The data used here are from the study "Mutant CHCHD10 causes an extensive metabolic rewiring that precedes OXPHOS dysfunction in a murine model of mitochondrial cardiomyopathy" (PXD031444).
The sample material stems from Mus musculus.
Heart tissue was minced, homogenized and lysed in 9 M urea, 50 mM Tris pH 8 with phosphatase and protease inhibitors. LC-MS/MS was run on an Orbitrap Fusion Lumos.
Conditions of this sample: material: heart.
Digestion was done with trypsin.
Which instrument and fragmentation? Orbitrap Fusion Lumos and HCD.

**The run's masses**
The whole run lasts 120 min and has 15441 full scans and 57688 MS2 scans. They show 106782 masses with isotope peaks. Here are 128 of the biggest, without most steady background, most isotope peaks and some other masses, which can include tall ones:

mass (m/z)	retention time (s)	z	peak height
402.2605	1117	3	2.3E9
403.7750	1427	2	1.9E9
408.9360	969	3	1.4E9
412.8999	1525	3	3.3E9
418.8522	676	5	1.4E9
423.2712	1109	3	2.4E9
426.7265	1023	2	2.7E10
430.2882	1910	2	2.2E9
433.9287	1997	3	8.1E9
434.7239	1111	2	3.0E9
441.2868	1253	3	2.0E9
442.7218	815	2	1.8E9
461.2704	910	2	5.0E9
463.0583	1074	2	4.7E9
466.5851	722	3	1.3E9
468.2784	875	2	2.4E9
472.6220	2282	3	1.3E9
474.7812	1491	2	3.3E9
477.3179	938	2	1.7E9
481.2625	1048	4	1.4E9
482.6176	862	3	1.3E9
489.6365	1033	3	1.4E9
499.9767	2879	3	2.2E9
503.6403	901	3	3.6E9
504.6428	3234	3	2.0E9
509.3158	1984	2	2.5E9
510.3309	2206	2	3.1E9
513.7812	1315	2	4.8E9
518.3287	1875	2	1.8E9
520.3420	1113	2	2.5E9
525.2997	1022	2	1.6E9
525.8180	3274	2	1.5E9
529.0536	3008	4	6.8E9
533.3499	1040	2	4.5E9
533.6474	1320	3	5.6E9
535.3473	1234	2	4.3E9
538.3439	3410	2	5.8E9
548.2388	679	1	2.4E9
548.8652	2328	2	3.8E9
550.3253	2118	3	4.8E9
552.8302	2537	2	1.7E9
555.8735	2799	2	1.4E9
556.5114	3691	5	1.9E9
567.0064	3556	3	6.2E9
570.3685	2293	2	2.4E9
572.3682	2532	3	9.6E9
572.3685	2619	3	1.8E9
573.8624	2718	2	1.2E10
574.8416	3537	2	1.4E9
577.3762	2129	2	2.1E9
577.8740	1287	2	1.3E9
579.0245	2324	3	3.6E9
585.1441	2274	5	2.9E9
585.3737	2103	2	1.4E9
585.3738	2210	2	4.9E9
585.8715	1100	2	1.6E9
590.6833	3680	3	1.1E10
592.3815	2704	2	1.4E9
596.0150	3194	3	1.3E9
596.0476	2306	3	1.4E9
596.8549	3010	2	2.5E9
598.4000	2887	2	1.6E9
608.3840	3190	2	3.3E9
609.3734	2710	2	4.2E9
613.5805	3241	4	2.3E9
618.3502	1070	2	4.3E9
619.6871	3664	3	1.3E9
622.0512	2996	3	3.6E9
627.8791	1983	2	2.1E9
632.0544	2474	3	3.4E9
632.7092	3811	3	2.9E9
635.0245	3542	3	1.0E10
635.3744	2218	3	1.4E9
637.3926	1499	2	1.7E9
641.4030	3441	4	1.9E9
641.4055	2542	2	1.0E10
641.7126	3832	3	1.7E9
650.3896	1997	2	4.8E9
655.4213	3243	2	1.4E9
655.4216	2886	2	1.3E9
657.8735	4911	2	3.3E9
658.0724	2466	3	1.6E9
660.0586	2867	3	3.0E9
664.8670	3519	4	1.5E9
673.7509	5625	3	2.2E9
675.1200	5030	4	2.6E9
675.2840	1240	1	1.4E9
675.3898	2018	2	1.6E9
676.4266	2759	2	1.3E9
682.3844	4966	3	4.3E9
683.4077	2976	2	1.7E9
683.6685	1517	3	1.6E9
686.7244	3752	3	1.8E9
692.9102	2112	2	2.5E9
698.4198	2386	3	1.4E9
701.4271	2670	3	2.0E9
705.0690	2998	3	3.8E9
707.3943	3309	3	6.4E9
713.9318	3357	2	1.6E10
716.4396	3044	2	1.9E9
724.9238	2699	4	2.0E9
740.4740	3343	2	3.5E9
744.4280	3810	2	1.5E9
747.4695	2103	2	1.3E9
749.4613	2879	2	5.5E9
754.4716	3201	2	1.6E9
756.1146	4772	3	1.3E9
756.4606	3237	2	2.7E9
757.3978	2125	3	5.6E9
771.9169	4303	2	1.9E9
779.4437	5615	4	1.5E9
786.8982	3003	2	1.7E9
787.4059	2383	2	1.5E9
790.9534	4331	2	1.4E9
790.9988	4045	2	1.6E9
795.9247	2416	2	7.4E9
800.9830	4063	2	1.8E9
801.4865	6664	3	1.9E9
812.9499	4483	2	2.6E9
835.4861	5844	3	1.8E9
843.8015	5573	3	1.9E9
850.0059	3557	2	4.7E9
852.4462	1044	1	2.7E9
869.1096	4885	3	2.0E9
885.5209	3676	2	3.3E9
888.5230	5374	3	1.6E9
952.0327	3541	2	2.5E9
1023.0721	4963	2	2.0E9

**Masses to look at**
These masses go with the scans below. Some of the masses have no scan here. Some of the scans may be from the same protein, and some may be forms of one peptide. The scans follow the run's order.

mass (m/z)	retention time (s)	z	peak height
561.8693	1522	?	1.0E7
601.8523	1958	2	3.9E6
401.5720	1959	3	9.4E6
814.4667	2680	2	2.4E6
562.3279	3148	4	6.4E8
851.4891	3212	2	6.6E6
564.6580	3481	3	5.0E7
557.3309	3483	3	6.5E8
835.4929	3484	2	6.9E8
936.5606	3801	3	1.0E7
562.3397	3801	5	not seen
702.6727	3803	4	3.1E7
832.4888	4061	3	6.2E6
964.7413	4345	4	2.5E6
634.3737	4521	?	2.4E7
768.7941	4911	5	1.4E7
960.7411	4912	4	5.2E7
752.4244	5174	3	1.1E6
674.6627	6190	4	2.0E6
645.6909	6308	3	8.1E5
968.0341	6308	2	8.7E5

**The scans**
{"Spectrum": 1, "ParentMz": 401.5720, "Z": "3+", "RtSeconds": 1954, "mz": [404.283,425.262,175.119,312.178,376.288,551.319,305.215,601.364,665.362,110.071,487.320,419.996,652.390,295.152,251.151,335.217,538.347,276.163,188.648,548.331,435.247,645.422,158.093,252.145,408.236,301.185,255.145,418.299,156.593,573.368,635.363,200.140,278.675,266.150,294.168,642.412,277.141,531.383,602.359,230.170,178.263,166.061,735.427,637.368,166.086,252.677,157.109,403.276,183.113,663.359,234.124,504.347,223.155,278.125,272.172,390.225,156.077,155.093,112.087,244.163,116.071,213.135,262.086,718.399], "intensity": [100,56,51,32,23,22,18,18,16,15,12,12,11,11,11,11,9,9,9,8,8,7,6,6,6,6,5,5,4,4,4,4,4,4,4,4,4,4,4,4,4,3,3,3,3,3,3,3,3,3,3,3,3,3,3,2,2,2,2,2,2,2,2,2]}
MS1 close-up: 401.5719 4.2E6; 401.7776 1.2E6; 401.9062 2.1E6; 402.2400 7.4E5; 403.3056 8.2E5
Peptide candidates:
#1 [+304.2071]-VM[+15.9949]NILHR, probability 99%
From: NADH-ubiquinone oxidoreductase 75 kDa subunit, mitochondrial (Ndufs1, Q91VD9)
Annotation: 404.283 = b1; 425.262 = y3; 175.119 = y1; 312.178 = y2; 376.288 = a1; 551.319 = b2; 305.215 = tag ion; 601.364 = b3-CH4SO; 665.362 = b3; 110.071 = Imm-H; 487.320 = b2-CH4SO; 652.390 = y5; 295.152 = y2-NH3; 251.151 = internal LH; 538.347 = y4; 158.093 = y1-NH3; 408.236 = y3-NH3; 156.593 = y2++; 635.363 = y5-NH3; 294.168 = y2-H2O; 735.427 = y6-CH4SO; 637.368 = a3; 157.109 = y1-H2O; 223.155 = internal LH-CO; 112.087 = Imm-R-NH3; 213.135 = y3++; 262.086 = internal M[+15.9949]N

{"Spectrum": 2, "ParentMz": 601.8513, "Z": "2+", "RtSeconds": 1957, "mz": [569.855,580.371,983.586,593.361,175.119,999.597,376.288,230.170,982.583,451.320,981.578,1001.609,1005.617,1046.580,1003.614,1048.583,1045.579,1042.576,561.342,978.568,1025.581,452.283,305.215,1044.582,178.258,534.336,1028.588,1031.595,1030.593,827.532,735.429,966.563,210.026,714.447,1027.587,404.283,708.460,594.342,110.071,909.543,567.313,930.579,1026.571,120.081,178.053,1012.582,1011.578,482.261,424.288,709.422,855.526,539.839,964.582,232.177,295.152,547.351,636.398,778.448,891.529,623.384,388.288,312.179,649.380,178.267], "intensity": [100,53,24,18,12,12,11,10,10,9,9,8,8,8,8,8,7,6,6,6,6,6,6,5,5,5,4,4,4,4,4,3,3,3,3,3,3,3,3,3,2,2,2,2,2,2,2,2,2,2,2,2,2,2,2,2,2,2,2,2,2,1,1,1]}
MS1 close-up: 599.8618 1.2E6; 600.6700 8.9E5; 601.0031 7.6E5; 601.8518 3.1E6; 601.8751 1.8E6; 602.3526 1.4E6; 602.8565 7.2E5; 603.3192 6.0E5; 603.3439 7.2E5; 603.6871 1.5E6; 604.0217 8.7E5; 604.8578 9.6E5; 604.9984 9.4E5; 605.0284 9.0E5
Same neutral mass as scan 1, in a different charge state and at about the same time. Recurring here: that scan's b1, y1 and y2.
Peptide candidates:
#1 [+304.2071]-VM[+15.9949]NILHR, probability 90%
From: NADH-ubiquinone oxidoreductase 75 kDa subunit, mitochondrial (Ndufs1, Q91VD9)
Annotation: 569.855 = prec-CH4SO++; 175.119 = y1; 376.288 = a1; 305.215 = tag ion; 1028.588 = b6; 827.532 = b5-CH4SO; 735.429 = y6-CH4SO; 714.447 = b4-CH4SO; 404.283 = b1; 110.071 = Imm-H; 295.152 = y2-NH3; 778.448 = b4; 891.529 = b5; 312.179 = y2

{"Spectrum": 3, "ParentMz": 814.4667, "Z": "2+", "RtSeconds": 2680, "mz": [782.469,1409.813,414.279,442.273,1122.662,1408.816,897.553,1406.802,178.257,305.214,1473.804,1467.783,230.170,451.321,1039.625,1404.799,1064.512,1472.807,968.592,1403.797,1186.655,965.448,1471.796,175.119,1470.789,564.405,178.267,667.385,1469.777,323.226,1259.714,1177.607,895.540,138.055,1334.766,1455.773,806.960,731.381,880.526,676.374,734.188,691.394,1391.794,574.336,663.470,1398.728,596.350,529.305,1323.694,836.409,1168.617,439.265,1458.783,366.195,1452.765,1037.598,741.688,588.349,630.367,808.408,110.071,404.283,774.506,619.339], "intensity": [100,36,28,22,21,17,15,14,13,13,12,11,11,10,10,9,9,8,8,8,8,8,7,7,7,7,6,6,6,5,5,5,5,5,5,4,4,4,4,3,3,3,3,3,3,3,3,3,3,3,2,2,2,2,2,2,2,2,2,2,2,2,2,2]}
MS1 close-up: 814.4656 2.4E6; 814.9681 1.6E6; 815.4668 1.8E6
Peptide candidates:
#1 [+304.2071]-HSFC[+57.0215]EVLK[+304.2071], probability 90%
From: NADH-ubiquinone oxidoreductase 75 kDa subunit, mitochondrial (Ndufs1, Q91VD9)
Annotation: 414.279 = a1; 442.273 = b1; 305.214 = tag ion; 451.321 = y1; 1064.512 = b6; 1186.655 = y7; 965.448 = b5; 564.405 = y2; 1177.607 = b7; 676.374 = b3; 663.470 = y3; 529.305 = b2; 836.409 = b4; 808.408 = a4; 110.071 = Imm-H; 774.506 = y4-H2O

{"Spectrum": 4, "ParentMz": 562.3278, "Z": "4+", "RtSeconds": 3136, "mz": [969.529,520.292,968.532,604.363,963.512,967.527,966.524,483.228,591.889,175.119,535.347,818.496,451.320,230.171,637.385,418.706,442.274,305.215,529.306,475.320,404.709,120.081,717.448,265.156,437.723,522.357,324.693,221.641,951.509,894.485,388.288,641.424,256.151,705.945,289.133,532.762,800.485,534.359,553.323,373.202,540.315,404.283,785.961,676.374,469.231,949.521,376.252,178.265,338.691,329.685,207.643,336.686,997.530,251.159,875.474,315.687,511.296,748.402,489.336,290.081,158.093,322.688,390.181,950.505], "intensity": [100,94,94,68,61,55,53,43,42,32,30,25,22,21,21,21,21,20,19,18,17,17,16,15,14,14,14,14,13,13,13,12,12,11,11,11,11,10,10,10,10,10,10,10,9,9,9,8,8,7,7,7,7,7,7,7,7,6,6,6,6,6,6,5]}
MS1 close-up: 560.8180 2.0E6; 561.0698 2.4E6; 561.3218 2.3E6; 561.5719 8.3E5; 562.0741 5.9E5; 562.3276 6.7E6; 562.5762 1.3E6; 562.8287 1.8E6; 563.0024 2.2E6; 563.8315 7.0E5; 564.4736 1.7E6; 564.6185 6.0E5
Relative to scan 3, the neutral mass is about 618.36 Da heavier. Recurring here: scan 3's b1, b2, b3 and y1.
Peptide candidates:
#1 [+304.2071]-HSFC[+57.0215]EVLK[+304.2071]DAK[+304.2071], probability 99%
From: NADH-ubiquinone oxidoreductase 75 kDa subunit, mitochondrial (Ndufs1, Q91VD9)
Annotation: 483.228 = b5++; 591.889 = y5++; 535.347 = y4++; 451.320 = y1; 637.385 = y3; 418.706 = b4++; 442.274 = b1; 305.215 = tag ion; 529.306 = b2; 120.081 = Imm-F; 265.156 = b2++; 522.357 = y2; 221.641 = b1++; 641.424 = y6++; 256.151 = b2-H2O++; 705.945 = y7++; 532.762 = b6++; 785.961 = y8++; 676.374 = b3; 338.691 = b3++; 329.685 = b3-H2O++; 511.296 = b2-H2O

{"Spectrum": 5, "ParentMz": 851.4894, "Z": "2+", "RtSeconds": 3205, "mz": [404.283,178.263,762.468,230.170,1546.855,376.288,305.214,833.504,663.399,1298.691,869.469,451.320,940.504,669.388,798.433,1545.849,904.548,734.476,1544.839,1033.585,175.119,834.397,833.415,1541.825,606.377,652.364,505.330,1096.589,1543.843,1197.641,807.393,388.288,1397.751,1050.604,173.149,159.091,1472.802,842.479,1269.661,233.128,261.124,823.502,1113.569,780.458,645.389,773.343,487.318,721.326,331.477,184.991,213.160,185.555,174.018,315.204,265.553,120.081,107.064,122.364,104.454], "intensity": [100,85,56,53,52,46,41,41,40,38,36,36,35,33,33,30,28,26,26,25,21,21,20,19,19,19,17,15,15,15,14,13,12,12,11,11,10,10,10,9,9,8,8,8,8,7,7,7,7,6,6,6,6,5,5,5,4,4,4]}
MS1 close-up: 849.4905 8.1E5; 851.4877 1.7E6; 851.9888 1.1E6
Peptide candidates:
#1 [+304.2071]-VTTGVAAEW[+31.9898]K[+304.2071], probability 90%
From: NADH-ubiquinone oxidoreductase 75 kDa subunit, mitochondrial (Ndufs1, Q91VD9)
Annotation: 404.283 = b1; 762.468 = b5; 376.288 = a1; 305.214 = tag ion; 833.504 = b6; 663.399 = b4; 1298.691 = y9; 869.469 = y4; 451.320 = y1; 940.504 = y5; 669.388 = y2; 798.433 = y3; 904.548 = b7; 734.476 = a5; 1033.585 = b8; 606.377 = b3; 652.364 = y2-NH3; 505.330 = b2; 1096.589 = y7; 1197.641 = y8; 159.091 = Imm-W; 842.479 = prec-H2O++; 645.389 = b4-H2O; 487.318 = b2-H2O

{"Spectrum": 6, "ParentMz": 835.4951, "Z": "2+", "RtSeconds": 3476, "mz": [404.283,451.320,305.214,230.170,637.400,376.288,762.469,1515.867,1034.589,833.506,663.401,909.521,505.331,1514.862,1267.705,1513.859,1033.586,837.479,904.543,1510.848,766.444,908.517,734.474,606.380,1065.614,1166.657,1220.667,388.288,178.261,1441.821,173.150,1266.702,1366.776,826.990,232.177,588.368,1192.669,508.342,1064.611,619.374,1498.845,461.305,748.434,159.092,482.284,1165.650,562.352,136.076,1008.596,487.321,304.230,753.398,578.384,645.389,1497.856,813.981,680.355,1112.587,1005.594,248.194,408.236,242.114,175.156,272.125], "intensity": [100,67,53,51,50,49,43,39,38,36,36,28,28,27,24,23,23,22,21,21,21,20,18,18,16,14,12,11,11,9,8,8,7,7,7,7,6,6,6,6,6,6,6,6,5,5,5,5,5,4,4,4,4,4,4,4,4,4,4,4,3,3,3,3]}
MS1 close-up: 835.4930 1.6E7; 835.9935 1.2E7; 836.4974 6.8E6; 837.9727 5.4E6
Against scan 5, this peptide measures about 31.99 Da lighter. The peaks in common include scan 5's b2, b3, b4, b5, b6, b7, b8 and y1. Shifted by that mass: that scan's y2 to 637.400, y3 to 766.444, y4 to 837.479, y5 to 908.517, y7 to 1064.611.
Peptide candidates:
#1 [+304.2071]-VTTGVAAEWK[+304.2071], probability 99%
From: NADH-ubiquinone oxidoreductase 75 kDa subunit, mitochondrial (Ndufs1, Q91VD9)
Annotation: 404.283 = b1; 451.320 = y1; 305.214 = tag ion; 637.400 = y2; 376.288 = a1; 762.469 = b5; 833.506 = b6; 663.401 = b4; 505.331 = b2; 1033.586 = b8; 837.479 = y4; 904.543 = b7; 766.444 = y3; 908.517 = y5; 734.474 = a5; 606.380 = b3; 1266.702 = y9; 588.368 = b3-H2O; 1064.611 = y7; 748.434 = y3-H2O; 159.092 = Imm-W; 1165.650 = y8; 487.321 = b2-H2O; 578.384 = a3; 645.389 = b4-H2O; 1005.594 = a8; 272.125 = internal AAE

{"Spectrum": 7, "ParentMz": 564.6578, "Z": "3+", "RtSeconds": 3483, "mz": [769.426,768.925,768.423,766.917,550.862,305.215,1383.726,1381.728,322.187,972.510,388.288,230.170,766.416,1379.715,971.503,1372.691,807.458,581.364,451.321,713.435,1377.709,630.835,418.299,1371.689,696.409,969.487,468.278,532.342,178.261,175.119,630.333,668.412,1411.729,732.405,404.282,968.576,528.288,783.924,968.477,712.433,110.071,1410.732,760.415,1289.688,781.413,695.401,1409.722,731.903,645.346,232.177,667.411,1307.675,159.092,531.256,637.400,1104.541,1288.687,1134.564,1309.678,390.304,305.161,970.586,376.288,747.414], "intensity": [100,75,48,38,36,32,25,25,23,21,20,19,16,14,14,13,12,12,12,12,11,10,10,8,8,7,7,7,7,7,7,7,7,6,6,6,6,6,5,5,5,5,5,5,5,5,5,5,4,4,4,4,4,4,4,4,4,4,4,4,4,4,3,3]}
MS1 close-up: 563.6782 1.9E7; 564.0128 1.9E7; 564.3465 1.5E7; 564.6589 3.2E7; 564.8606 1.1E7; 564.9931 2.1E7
Peptide candidates: none found

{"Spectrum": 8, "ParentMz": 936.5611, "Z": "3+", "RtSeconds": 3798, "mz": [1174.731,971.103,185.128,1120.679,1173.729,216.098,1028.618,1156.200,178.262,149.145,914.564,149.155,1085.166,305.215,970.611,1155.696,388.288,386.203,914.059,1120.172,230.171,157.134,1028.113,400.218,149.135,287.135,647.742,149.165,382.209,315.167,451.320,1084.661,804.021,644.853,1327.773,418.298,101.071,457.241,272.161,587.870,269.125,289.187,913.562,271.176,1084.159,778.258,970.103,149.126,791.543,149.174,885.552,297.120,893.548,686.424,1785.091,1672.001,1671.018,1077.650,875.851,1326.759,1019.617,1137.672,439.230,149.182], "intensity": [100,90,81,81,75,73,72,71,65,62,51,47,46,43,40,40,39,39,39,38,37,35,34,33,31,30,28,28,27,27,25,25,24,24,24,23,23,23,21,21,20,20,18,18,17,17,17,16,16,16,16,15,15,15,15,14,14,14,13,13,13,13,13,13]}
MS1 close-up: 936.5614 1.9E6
Peptide candidates:
#1 IASQVAALDLGYK[+304.2071]PGVEAIRK[+304.2071], probability 90%
From: NADH-ubiquinone oxidoreductase 75 kDa subunit, mitochondrial (Ndufs1, Q91VD9)
Annotation: 1174.731 = y8 iso1; 185.128 = b2; 1173.729 = y8; 914.564 = y11++ iso2; 1085.166 = y14++ iso2; 305.215 = tag ion; 914.059 = y11++ iso1; 157.134 = a2; 400.218 = b4; 382.209 = b4-H2O; 451.320 = y1; 1084.661 = y14++ iso1; 101.071 = Imm-Q; 272.161 = b3; 913.562 = y11++; 1084.159 = y14++; 970.103 = y12++; 791.543 = y4

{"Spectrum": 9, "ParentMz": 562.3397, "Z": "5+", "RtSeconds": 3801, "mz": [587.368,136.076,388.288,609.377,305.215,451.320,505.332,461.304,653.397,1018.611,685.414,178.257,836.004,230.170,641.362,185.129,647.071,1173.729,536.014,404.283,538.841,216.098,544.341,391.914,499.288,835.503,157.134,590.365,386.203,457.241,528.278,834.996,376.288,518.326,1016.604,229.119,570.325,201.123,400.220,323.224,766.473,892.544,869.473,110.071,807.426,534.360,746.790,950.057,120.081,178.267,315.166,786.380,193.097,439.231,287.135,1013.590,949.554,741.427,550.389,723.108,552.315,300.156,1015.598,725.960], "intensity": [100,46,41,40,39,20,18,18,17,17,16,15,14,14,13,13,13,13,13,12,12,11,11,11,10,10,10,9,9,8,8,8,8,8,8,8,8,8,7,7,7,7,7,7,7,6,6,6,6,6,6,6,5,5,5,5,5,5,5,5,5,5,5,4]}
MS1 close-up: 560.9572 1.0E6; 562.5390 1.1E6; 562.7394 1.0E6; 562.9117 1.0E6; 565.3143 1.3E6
Same neutral mass as scan 8, in a different charge state and at about the same time. Shared peaks include that scan's b2, b4, y1 and y8.
Peptide candidates:
#1 IASQVAALDLGYK[+304.2071]PGVEAIRK[+304.2071], probability 99%
From: NADH-ubiquinone oxidoreductase 75 kDa subunit, mitochondrial (Ndufs1, Q91VD9)
Annotation: 587.368 = y8++; 136.076 = Imm-Y; 609.377 = y11+++; 305.215 = tag ion; 451.320 = y1; 653.397 = internal GYK[+304.2071]; 1018.611 = y13-H2O++; 685.414 = y13+++; 641.362 = b7; 185.129 = b2; 647.071 = y12+++; 1173.729 = y8; 536.014 = y9+++; 538.841 = y7++; 216.098 = internal SQ; 391.914 = y8+++; 499.288 = b5; 157.134 = a2; 590.365 = y10+++; 386.203 = internal ASQV; 229.119 = internal LD; 570.325 = b6; 201.123 = internal LD-CO; 400.220 = b4; 766.473 = internal LGYK[+304.2071]; 869.473 = b9; 746.790 = y15+++; 315.166 = internal SQV; 287.135 = internal ASQ; 723.108 = y14+++; 552.315 = b6-H2O; 300.156 = internal ALD

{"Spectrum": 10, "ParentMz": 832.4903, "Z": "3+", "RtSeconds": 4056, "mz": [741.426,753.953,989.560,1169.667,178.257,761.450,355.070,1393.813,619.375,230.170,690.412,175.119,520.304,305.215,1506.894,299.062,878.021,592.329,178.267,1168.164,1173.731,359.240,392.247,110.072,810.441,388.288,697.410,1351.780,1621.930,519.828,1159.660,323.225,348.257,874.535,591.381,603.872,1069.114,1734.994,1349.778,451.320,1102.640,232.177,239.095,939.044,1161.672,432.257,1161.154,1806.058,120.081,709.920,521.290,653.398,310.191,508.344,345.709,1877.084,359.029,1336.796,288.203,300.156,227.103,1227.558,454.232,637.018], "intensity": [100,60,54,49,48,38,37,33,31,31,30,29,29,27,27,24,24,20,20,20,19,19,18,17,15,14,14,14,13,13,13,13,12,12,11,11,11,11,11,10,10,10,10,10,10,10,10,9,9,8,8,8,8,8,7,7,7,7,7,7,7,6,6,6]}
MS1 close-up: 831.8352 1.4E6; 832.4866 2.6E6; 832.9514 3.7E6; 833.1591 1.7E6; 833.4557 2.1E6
Peptide candidates:
#1 [+304.2071]-SQVAALDLGYK[+304.2071]PGVEAIR, probability 99%
From: NADH-ubiquinone oxidoreductase 75 kDa subunit, mitochondrial (Ndufs1, Q91VD9)
Annotation: 741.426 = y7; 753.953 = y11++; 989.560 = b7; 761.450 = b5; 1393.813 = y10; 619.375 = b3; 690.412 = b4; 175.119 = y1; 520.304 = b2; 305.215 = tag ion; 1506.894 = y11; 878.021 = b11++; 1173.731 = y8; 359.240 = y3; 392.247 = b1; 697.410 = y10++; 1621.930 = y12; 1159.660 = b9; 874.535 = b6; 591.381 = a3; 1069.114 = b15++; 1734.994 = y13; 1102.640 = b8; 939.044 = y15++; 1806.058 = y14; 653.398 = internal GYK[+304.2071]; 1877.084 = y15; 1336.796 = y9; 288.203 = y2; 300.156 = internal ALD; 454.232 = internal PGVEA

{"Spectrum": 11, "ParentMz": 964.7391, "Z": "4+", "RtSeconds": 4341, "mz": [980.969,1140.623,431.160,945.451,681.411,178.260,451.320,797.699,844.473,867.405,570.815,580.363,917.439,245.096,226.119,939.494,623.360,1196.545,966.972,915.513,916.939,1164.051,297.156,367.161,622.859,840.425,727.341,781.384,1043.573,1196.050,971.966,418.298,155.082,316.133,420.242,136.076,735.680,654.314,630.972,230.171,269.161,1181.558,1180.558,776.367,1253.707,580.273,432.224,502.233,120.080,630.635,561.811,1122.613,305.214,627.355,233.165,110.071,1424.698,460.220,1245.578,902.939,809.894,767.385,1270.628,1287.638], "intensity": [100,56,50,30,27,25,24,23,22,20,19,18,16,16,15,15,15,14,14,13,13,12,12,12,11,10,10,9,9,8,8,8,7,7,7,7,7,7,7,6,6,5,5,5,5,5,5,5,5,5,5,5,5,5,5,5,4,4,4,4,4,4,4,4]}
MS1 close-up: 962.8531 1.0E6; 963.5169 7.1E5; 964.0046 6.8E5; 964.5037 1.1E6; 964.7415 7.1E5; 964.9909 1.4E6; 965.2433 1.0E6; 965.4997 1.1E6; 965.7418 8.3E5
Peptide candidates:
#1 [+304.2071]-DC[+57.0215]FIVYQGHHGDVGAPM[+15.9949]ADVILPGAAYTEK[+304.2071], probability 99%
From: NADH-ubiquinone oxidoreductase 75 kDa subunit, mitochondrial (Ndufs1, Q91VD9)
Annotation: 980.969 = b15++; 1140.623 = y8; 431.160 = internal PM[+15.9949]AD; 945.451 = b14++; 681.411 = y3; 451.320 = y1; 797.699 = b19+++; 844.473 = y4; 867.405 = b12++; 570.815 = y8++; 580.363 = y2; 917.439 = b13++ iso1; 245.096 = internal PM[+15.9949]; 226.119 = internal GAP; 939.494 = b5; 1196.545 = b19++ iso1; 915.513 = y5; 916.939 = b13++; 297.156 = internal PGAA; 840.425 = b4; 727.341 = b3; 781.384 = b10++; 1043.573 = y7; 1196.050 = b19++; 971.966 = b15-H2O++; 155.082 = internal PG; 316.133 = internal APM[+15.9949]; 420.242 = b1; 136.076 = Imm-Y; 735.680 = b17+++; 654.314 = b15+++; 630.972 = b14+++ iso1; 1253.707 = y9; 580.273 = b2; 120.080 = Imm-F; 630.635 = b14+++; 561.811 = y8-H2O++; 1122.613 = y8-H2O; 305.214 = tag ion; 627.355 = y9++; 110.071 = Imm-H; 1424.698 = b9; 460.220 = internal PGAAY; 1245.578 = b20++; 809.894 = b11++; 1287.638 = b8

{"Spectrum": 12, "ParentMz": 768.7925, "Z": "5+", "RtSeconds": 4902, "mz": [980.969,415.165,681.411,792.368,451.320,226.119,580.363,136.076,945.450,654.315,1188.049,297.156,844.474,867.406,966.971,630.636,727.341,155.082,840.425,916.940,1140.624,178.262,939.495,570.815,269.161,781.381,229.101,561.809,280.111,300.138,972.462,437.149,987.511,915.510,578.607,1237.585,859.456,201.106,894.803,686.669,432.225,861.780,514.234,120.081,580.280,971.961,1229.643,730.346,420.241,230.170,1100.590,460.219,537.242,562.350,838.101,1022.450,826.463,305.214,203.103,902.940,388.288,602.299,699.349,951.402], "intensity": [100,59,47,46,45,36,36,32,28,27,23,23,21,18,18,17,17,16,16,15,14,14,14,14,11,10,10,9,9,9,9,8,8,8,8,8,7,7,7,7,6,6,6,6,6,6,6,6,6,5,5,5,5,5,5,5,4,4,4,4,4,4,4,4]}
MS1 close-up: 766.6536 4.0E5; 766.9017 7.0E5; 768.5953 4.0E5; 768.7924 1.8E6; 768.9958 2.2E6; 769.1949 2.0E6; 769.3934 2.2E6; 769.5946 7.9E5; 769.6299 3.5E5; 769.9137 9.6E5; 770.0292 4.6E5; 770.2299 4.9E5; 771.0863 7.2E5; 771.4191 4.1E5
Against scan 11, this peptide measures about 16.00 Da lighter. The peaks in common include scan 11's b15+++, y1, y2, y3, y4, y5, y8 and y8++. Moved by the same mass, divided by the ion's charge: scan 11's b17+++ to 730.346, b19++ to 1188.049, b19+++ to 792.368, b20++ to 1237.585.
Peptide candidates:
#1 [+304.2071]-DC[+57.0215]FIVYQGHHGDVGAPMADVILPGAAYTEK[+304.2071], probability 99%
From: NADH-ubiquinone oxidoreductase 75 kDa subunit, mitochondrial (Ndufs1, Q91VD9)
Annotation: 980.969 = b15++; 415.165 = internal PMAD; 681.411 = y3; 792.368 = b19+++; 451.320 = y1; 226.119 = internal GAP; 580.363 = y2; 136.076 = Imm-Y; 945.450 = b14++; 654.315 = b15+++; 1188.049 = b19++; 297.156 = internal PGAA; 844.474 = y4; 867.406 = b12++; 630.636 = b14+++; 727.341 = b3; 155.082 = internal PG; 840.425 = b4; 916.940 = b13++; 1140.624 = y8; 939.495 = b5; 570.815 = y8++; 781.381 = b10++; 229.101 = internal PM; 561.809 = y8-H2O++; 300.138 = internal APM; 972.462 = b15-NH3++; 915.510 = y5; 578.607 = b12+++; 1237.585 = b20++; 201.106 = internal PM-CO; 686.669 = b16+++; 514.234 = internal PMADV; 120.081 = Imm-F; 971.961 = b15-H2O++; 730.346 = b17+++; 420.241 = b1; 460.219 = internal PGAAY; 562.350 = y2-H2O; 826.463 = y13++; 305.214 = tag ion; 699.349 = a3

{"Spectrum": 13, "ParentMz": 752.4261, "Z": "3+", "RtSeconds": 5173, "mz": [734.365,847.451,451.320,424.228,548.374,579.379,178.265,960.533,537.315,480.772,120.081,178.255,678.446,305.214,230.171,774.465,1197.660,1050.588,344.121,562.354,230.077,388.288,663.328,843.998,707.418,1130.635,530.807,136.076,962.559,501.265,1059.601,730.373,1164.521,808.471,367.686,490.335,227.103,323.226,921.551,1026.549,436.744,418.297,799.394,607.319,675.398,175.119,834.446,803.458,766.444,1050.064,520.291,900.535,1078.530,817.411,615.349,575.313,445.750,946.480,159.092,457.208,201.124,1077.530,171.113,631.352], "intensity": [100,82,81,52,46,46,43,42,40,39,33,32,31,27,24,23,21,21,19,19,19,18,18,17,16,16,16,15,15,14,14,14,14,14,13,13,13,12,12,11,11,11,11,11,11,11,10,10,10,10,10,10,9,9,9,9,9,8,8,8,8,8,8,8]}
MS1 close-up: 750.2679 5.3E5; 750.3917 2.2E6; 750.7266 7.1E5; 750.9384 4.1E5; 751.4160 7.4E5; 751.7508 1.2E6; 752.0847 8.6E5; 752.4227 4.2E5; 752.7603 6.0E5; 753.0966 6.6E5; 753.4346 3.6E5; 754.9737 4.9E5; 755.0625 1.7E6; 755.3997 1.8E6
Peptide candidates:
#1 [+304.2071]-DDGAAILVAVSNM[+15.9949]VQK[+304.2071], probability 99%
From: NADH-ubiquinone oxidoreductase 75 kDa subunit, mitochondrial (Ndufs1, Q91VD9)
Annotation: 734.365 = b5; 847.451 = b6; 451.320 = y1; 579.379 = y2; 960.533 = b7; 678.446 = y3; 305.214 = tag ion; 562.354 = y2-NH3; 663.328 = b4; 1130.635 = b9; 962.559 = y6-CH4SO; 1059.601 = b8; 1026.549 = y6

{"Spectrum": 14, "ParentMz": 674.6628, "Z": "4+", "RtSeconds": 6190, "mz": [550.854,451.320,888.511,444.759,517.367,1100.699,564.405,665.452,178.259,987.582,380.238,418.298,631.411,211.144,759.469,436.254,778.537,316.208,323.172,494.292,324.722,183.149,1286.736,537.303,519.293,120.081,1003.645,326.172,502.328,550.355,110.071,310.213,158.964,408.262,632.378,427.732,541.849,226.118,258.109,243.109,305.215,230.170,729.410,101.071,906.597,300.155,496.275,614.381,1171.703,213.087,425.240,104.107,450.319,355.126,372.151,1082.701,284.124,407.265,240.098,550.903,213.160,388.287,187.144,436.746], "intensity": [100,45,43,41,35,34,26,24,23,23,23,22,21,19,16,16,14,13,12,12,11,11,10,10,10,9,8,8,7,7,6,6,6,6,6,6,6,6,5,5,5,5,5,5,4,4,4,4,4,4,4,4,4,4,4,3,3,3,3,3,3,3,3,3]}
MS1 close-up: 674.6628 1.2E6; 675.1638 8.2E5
Peptide candidates:
#1 [+304.2071]-LVNQEVLADPLVPPQLTIK[+304.2071], probability 99%
From: NADH-ubiquinone oxidoreductase 75 kDa subunit, mitochondrial (Ndufs1, Q91VD9)
Annotation: 550.854 = y7++; 451.320 = y1; 888.511 = b5; 517.367 = b2; 1100.699 = y7; 564.405 = y2; 665.452 = y3; 987.582 = b6; 418.298 = b1; 631.411 = b3; 211.144 = internal PL; 759.469 = b4; 436.254 = internal PPQL; 778.537 = y4; 323.172 = internal PPQ; 183.149 = internal PL-CO; 1286.736 = b9; 537.303 = internal PPQLT; 1003.645 = y6; 326.172 = internal DPL; 502.328 = y6++; 310.213 = internal PLV; 632.378 = internal PLVPPQ; 541.849 = y7-H2O++; 226.118 = internal PQ; 258.109 = internal QE; 243.109 = internal NQ; 305.215 = tag ion; 101.071 = Imm-Q; 906.597 = y5; 300.155 = internal LAD; 614.381 = b3-NH3; 1171.703 = b8; 213.087 = internal DP; 425.240 = internal DPLV; 372.151 = internal NQE; 284.124 = internal ADP; 407.265 = internal PLVP; 240.098 = internal QE-H2O; 213.160 = internal VL

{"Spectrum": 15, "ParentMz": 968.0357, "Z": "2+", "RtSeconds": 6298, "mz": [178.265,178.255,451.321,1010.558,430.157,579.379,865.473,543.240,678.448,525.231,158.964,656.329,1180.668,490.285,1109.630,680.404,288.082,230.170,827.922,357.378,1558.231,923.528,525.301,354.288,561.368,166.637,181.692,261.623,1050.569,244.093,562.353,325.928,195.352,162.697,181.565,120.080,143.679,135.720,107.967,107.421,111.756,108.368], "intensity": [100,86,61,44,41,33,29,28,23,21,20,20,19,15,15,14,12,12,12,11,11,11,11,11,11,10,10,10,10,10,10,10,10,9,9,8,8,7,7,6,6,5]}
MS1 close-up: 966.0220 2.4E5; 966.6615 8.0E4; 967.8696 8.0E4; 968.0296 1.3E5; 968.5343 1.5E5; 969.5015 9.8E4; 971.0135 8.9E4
Against scan 13, the neutral mass is about 320.20 Da lighter. Recurring here: scan 13's y1, y2 and y3.
Peptide candidates:
#1 DDGAAILVAVSNMVQK[+304.2071], probability 99%
From: NADH-ubiquinone oxidoreductase 75 kDa subunit, mitochondrial (Ndufs1, Q91VD9)
Annotation: 451.321 = y1; 1010.558 = y6; 430.157 = b5; 579.379 = y2; 543.240 = b6; 678.448 = y3; 525.231 = b6-H2O; 656.329 = b7; 1180.668 = y8; 1109.630 = y7; 288.082 = b3; 923.528 = y5; 561.368 = y2-H2O; 244.093 = internal DGA; 562.353 = y2-NH3

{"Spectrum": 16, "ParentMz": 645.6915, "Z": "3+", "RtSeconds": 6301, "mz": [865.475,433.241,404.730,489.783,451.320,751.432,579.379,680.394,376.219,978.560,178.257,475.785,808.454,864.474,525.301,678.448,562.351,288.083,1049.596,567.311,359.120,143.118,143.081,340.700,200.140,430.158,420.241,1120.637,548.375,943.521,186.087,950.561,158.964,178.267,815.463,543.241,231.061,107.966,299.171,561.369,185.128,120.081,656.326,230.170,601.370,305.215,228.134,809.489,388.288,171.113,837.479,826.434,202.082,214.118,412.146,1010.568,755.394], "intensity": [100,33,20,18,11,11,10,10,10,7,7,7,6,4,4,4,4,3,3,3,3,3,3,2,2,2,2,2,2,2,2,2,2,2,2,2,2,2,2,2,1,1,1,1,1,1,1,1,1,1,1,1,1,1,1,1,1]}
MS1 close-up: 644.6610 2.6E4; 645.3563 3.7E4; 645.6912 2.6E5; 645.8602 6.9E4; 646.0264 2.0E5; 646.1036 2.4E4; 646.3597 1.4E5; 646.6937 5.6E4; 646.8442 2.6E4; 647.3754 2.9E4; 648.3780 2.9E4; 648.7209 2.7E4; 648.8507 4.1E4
Same neutral mass as scan 15, at another charge and at about the same time. The peaks in common include that scan's b3, b5, b6, b7, y1, y2, y3 and y6.
Peptide candidates:
#1 DDGAAILVAVSNMVQK[+304.2071], probability 90%
From: NADH-ubiquinone oxidoreductase 75 kDa subunit, mitochondrial (Ndufs1, Q91VD9)
Annotation: 451.320 = y1; 579.379 = y2; 678.448 = y3; 562.351 = y2-NH3; 288.083 = b3; 359.120 = b4; 430.158 = b5; 543.241 = b6; 231.061 = b2; 561.369 = y2-H2O; 656.326 = b7; 305.215 = tag ion; 809.489 = y4; 826.434 = b9; 412.146 = b5-H2O; 1010.568 = y6; 755.394 = b8

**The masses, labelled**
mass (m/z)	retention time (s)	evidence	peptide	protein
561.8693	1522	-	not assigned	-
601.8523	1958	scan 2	[+304.2071]-VM[+15.9949]NILHR	Ndufs1
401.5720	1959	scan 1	[+304.2071]-VM[+15.9949]NILHR	Ndufs1
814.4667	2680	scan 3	[+304.2071]-HSFC[+57.0215]EVLK[+304.2071]	Ndufs1
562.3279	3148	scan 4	[+304.2071]-HSFC[+57.0215]EVLK[+304.2071]DAK[+304.2071]	Ndufs1
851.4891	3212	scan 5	[+304.2071]-VTTGVAAEW[+31.9898]K[+304.2071]	Ndufs1
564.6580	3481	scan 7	not assigned	-
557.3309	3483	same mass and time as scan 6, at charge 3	[+304.2071]-VTTGVAAEWK[+304.2071]	Ndufs1
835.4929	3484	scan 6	[+304.2071]-VTTGVAAEWK[+304.2071]	Ndufs1
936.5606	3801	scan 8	IASQVAALDLGYK[+304.2071]PGVEAIRK[+304.2071]	Ndufs1
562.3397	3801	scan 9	IASQVAALDLGYK[+304.2071]PGVEAIRK[+304.2071]	Ndufs1
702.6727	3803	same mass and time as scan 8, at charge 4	IASQVAALDLGYK[+304.2071]PGVEAIRK[+304.2071]	Ndufs1
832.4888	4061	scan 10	[+304.2071]-SQVAALDLGYK[+304.2071]PGVEAIR	Ndufs1
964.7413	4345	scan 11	[+304.2071]-DC[+57.0215]FIVYQGHHGDVGAPM[+15.9949]ADVILPGAAYTEK[+304.2071]	Ndufs1
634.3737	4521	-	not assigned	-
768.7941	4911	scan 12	[+304.2071]-DC[+57.0215]FIVYQGHHGDVGAPMADVILPGAAYTEK[+304.2071]	Ndufs1
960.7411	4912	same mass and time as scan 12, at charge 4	[+304.2071]-DC[+57.0215]FIVYQGHHGDVGAPMADVILPGAAYTEK[+304.2071]	Ndufs1
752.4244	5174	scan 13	[+304.2071]-DDGAAILVAVSNM[+15.9949]VQK[+304.2071]	Ndufs1
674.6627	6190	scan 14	[+304.2071]-LVNQEVLADPLVPPQLTIK[+304.2071]	Ndufs1
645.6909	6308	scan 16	DDGAAILVAVSNMVQK[+304.2071]	Ndufs1
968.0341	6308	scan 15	DDGAAILVAVSNMVQK[+304.2071]	Ndufs1

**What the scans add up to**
- Scans 1, 2, 3, 4, 5, 6, 8, 9, 10, 11, 12, 13, 14, 15 and 16: 9 peptides of NADH-ubiquinone oxidoreductase 75 kDa subunit, mitochondrial (Ndufs1, Q91VD9). These scans cover residues 460-470, 484-499, 502-539, 563-592 and 674-692 of its 727 residues.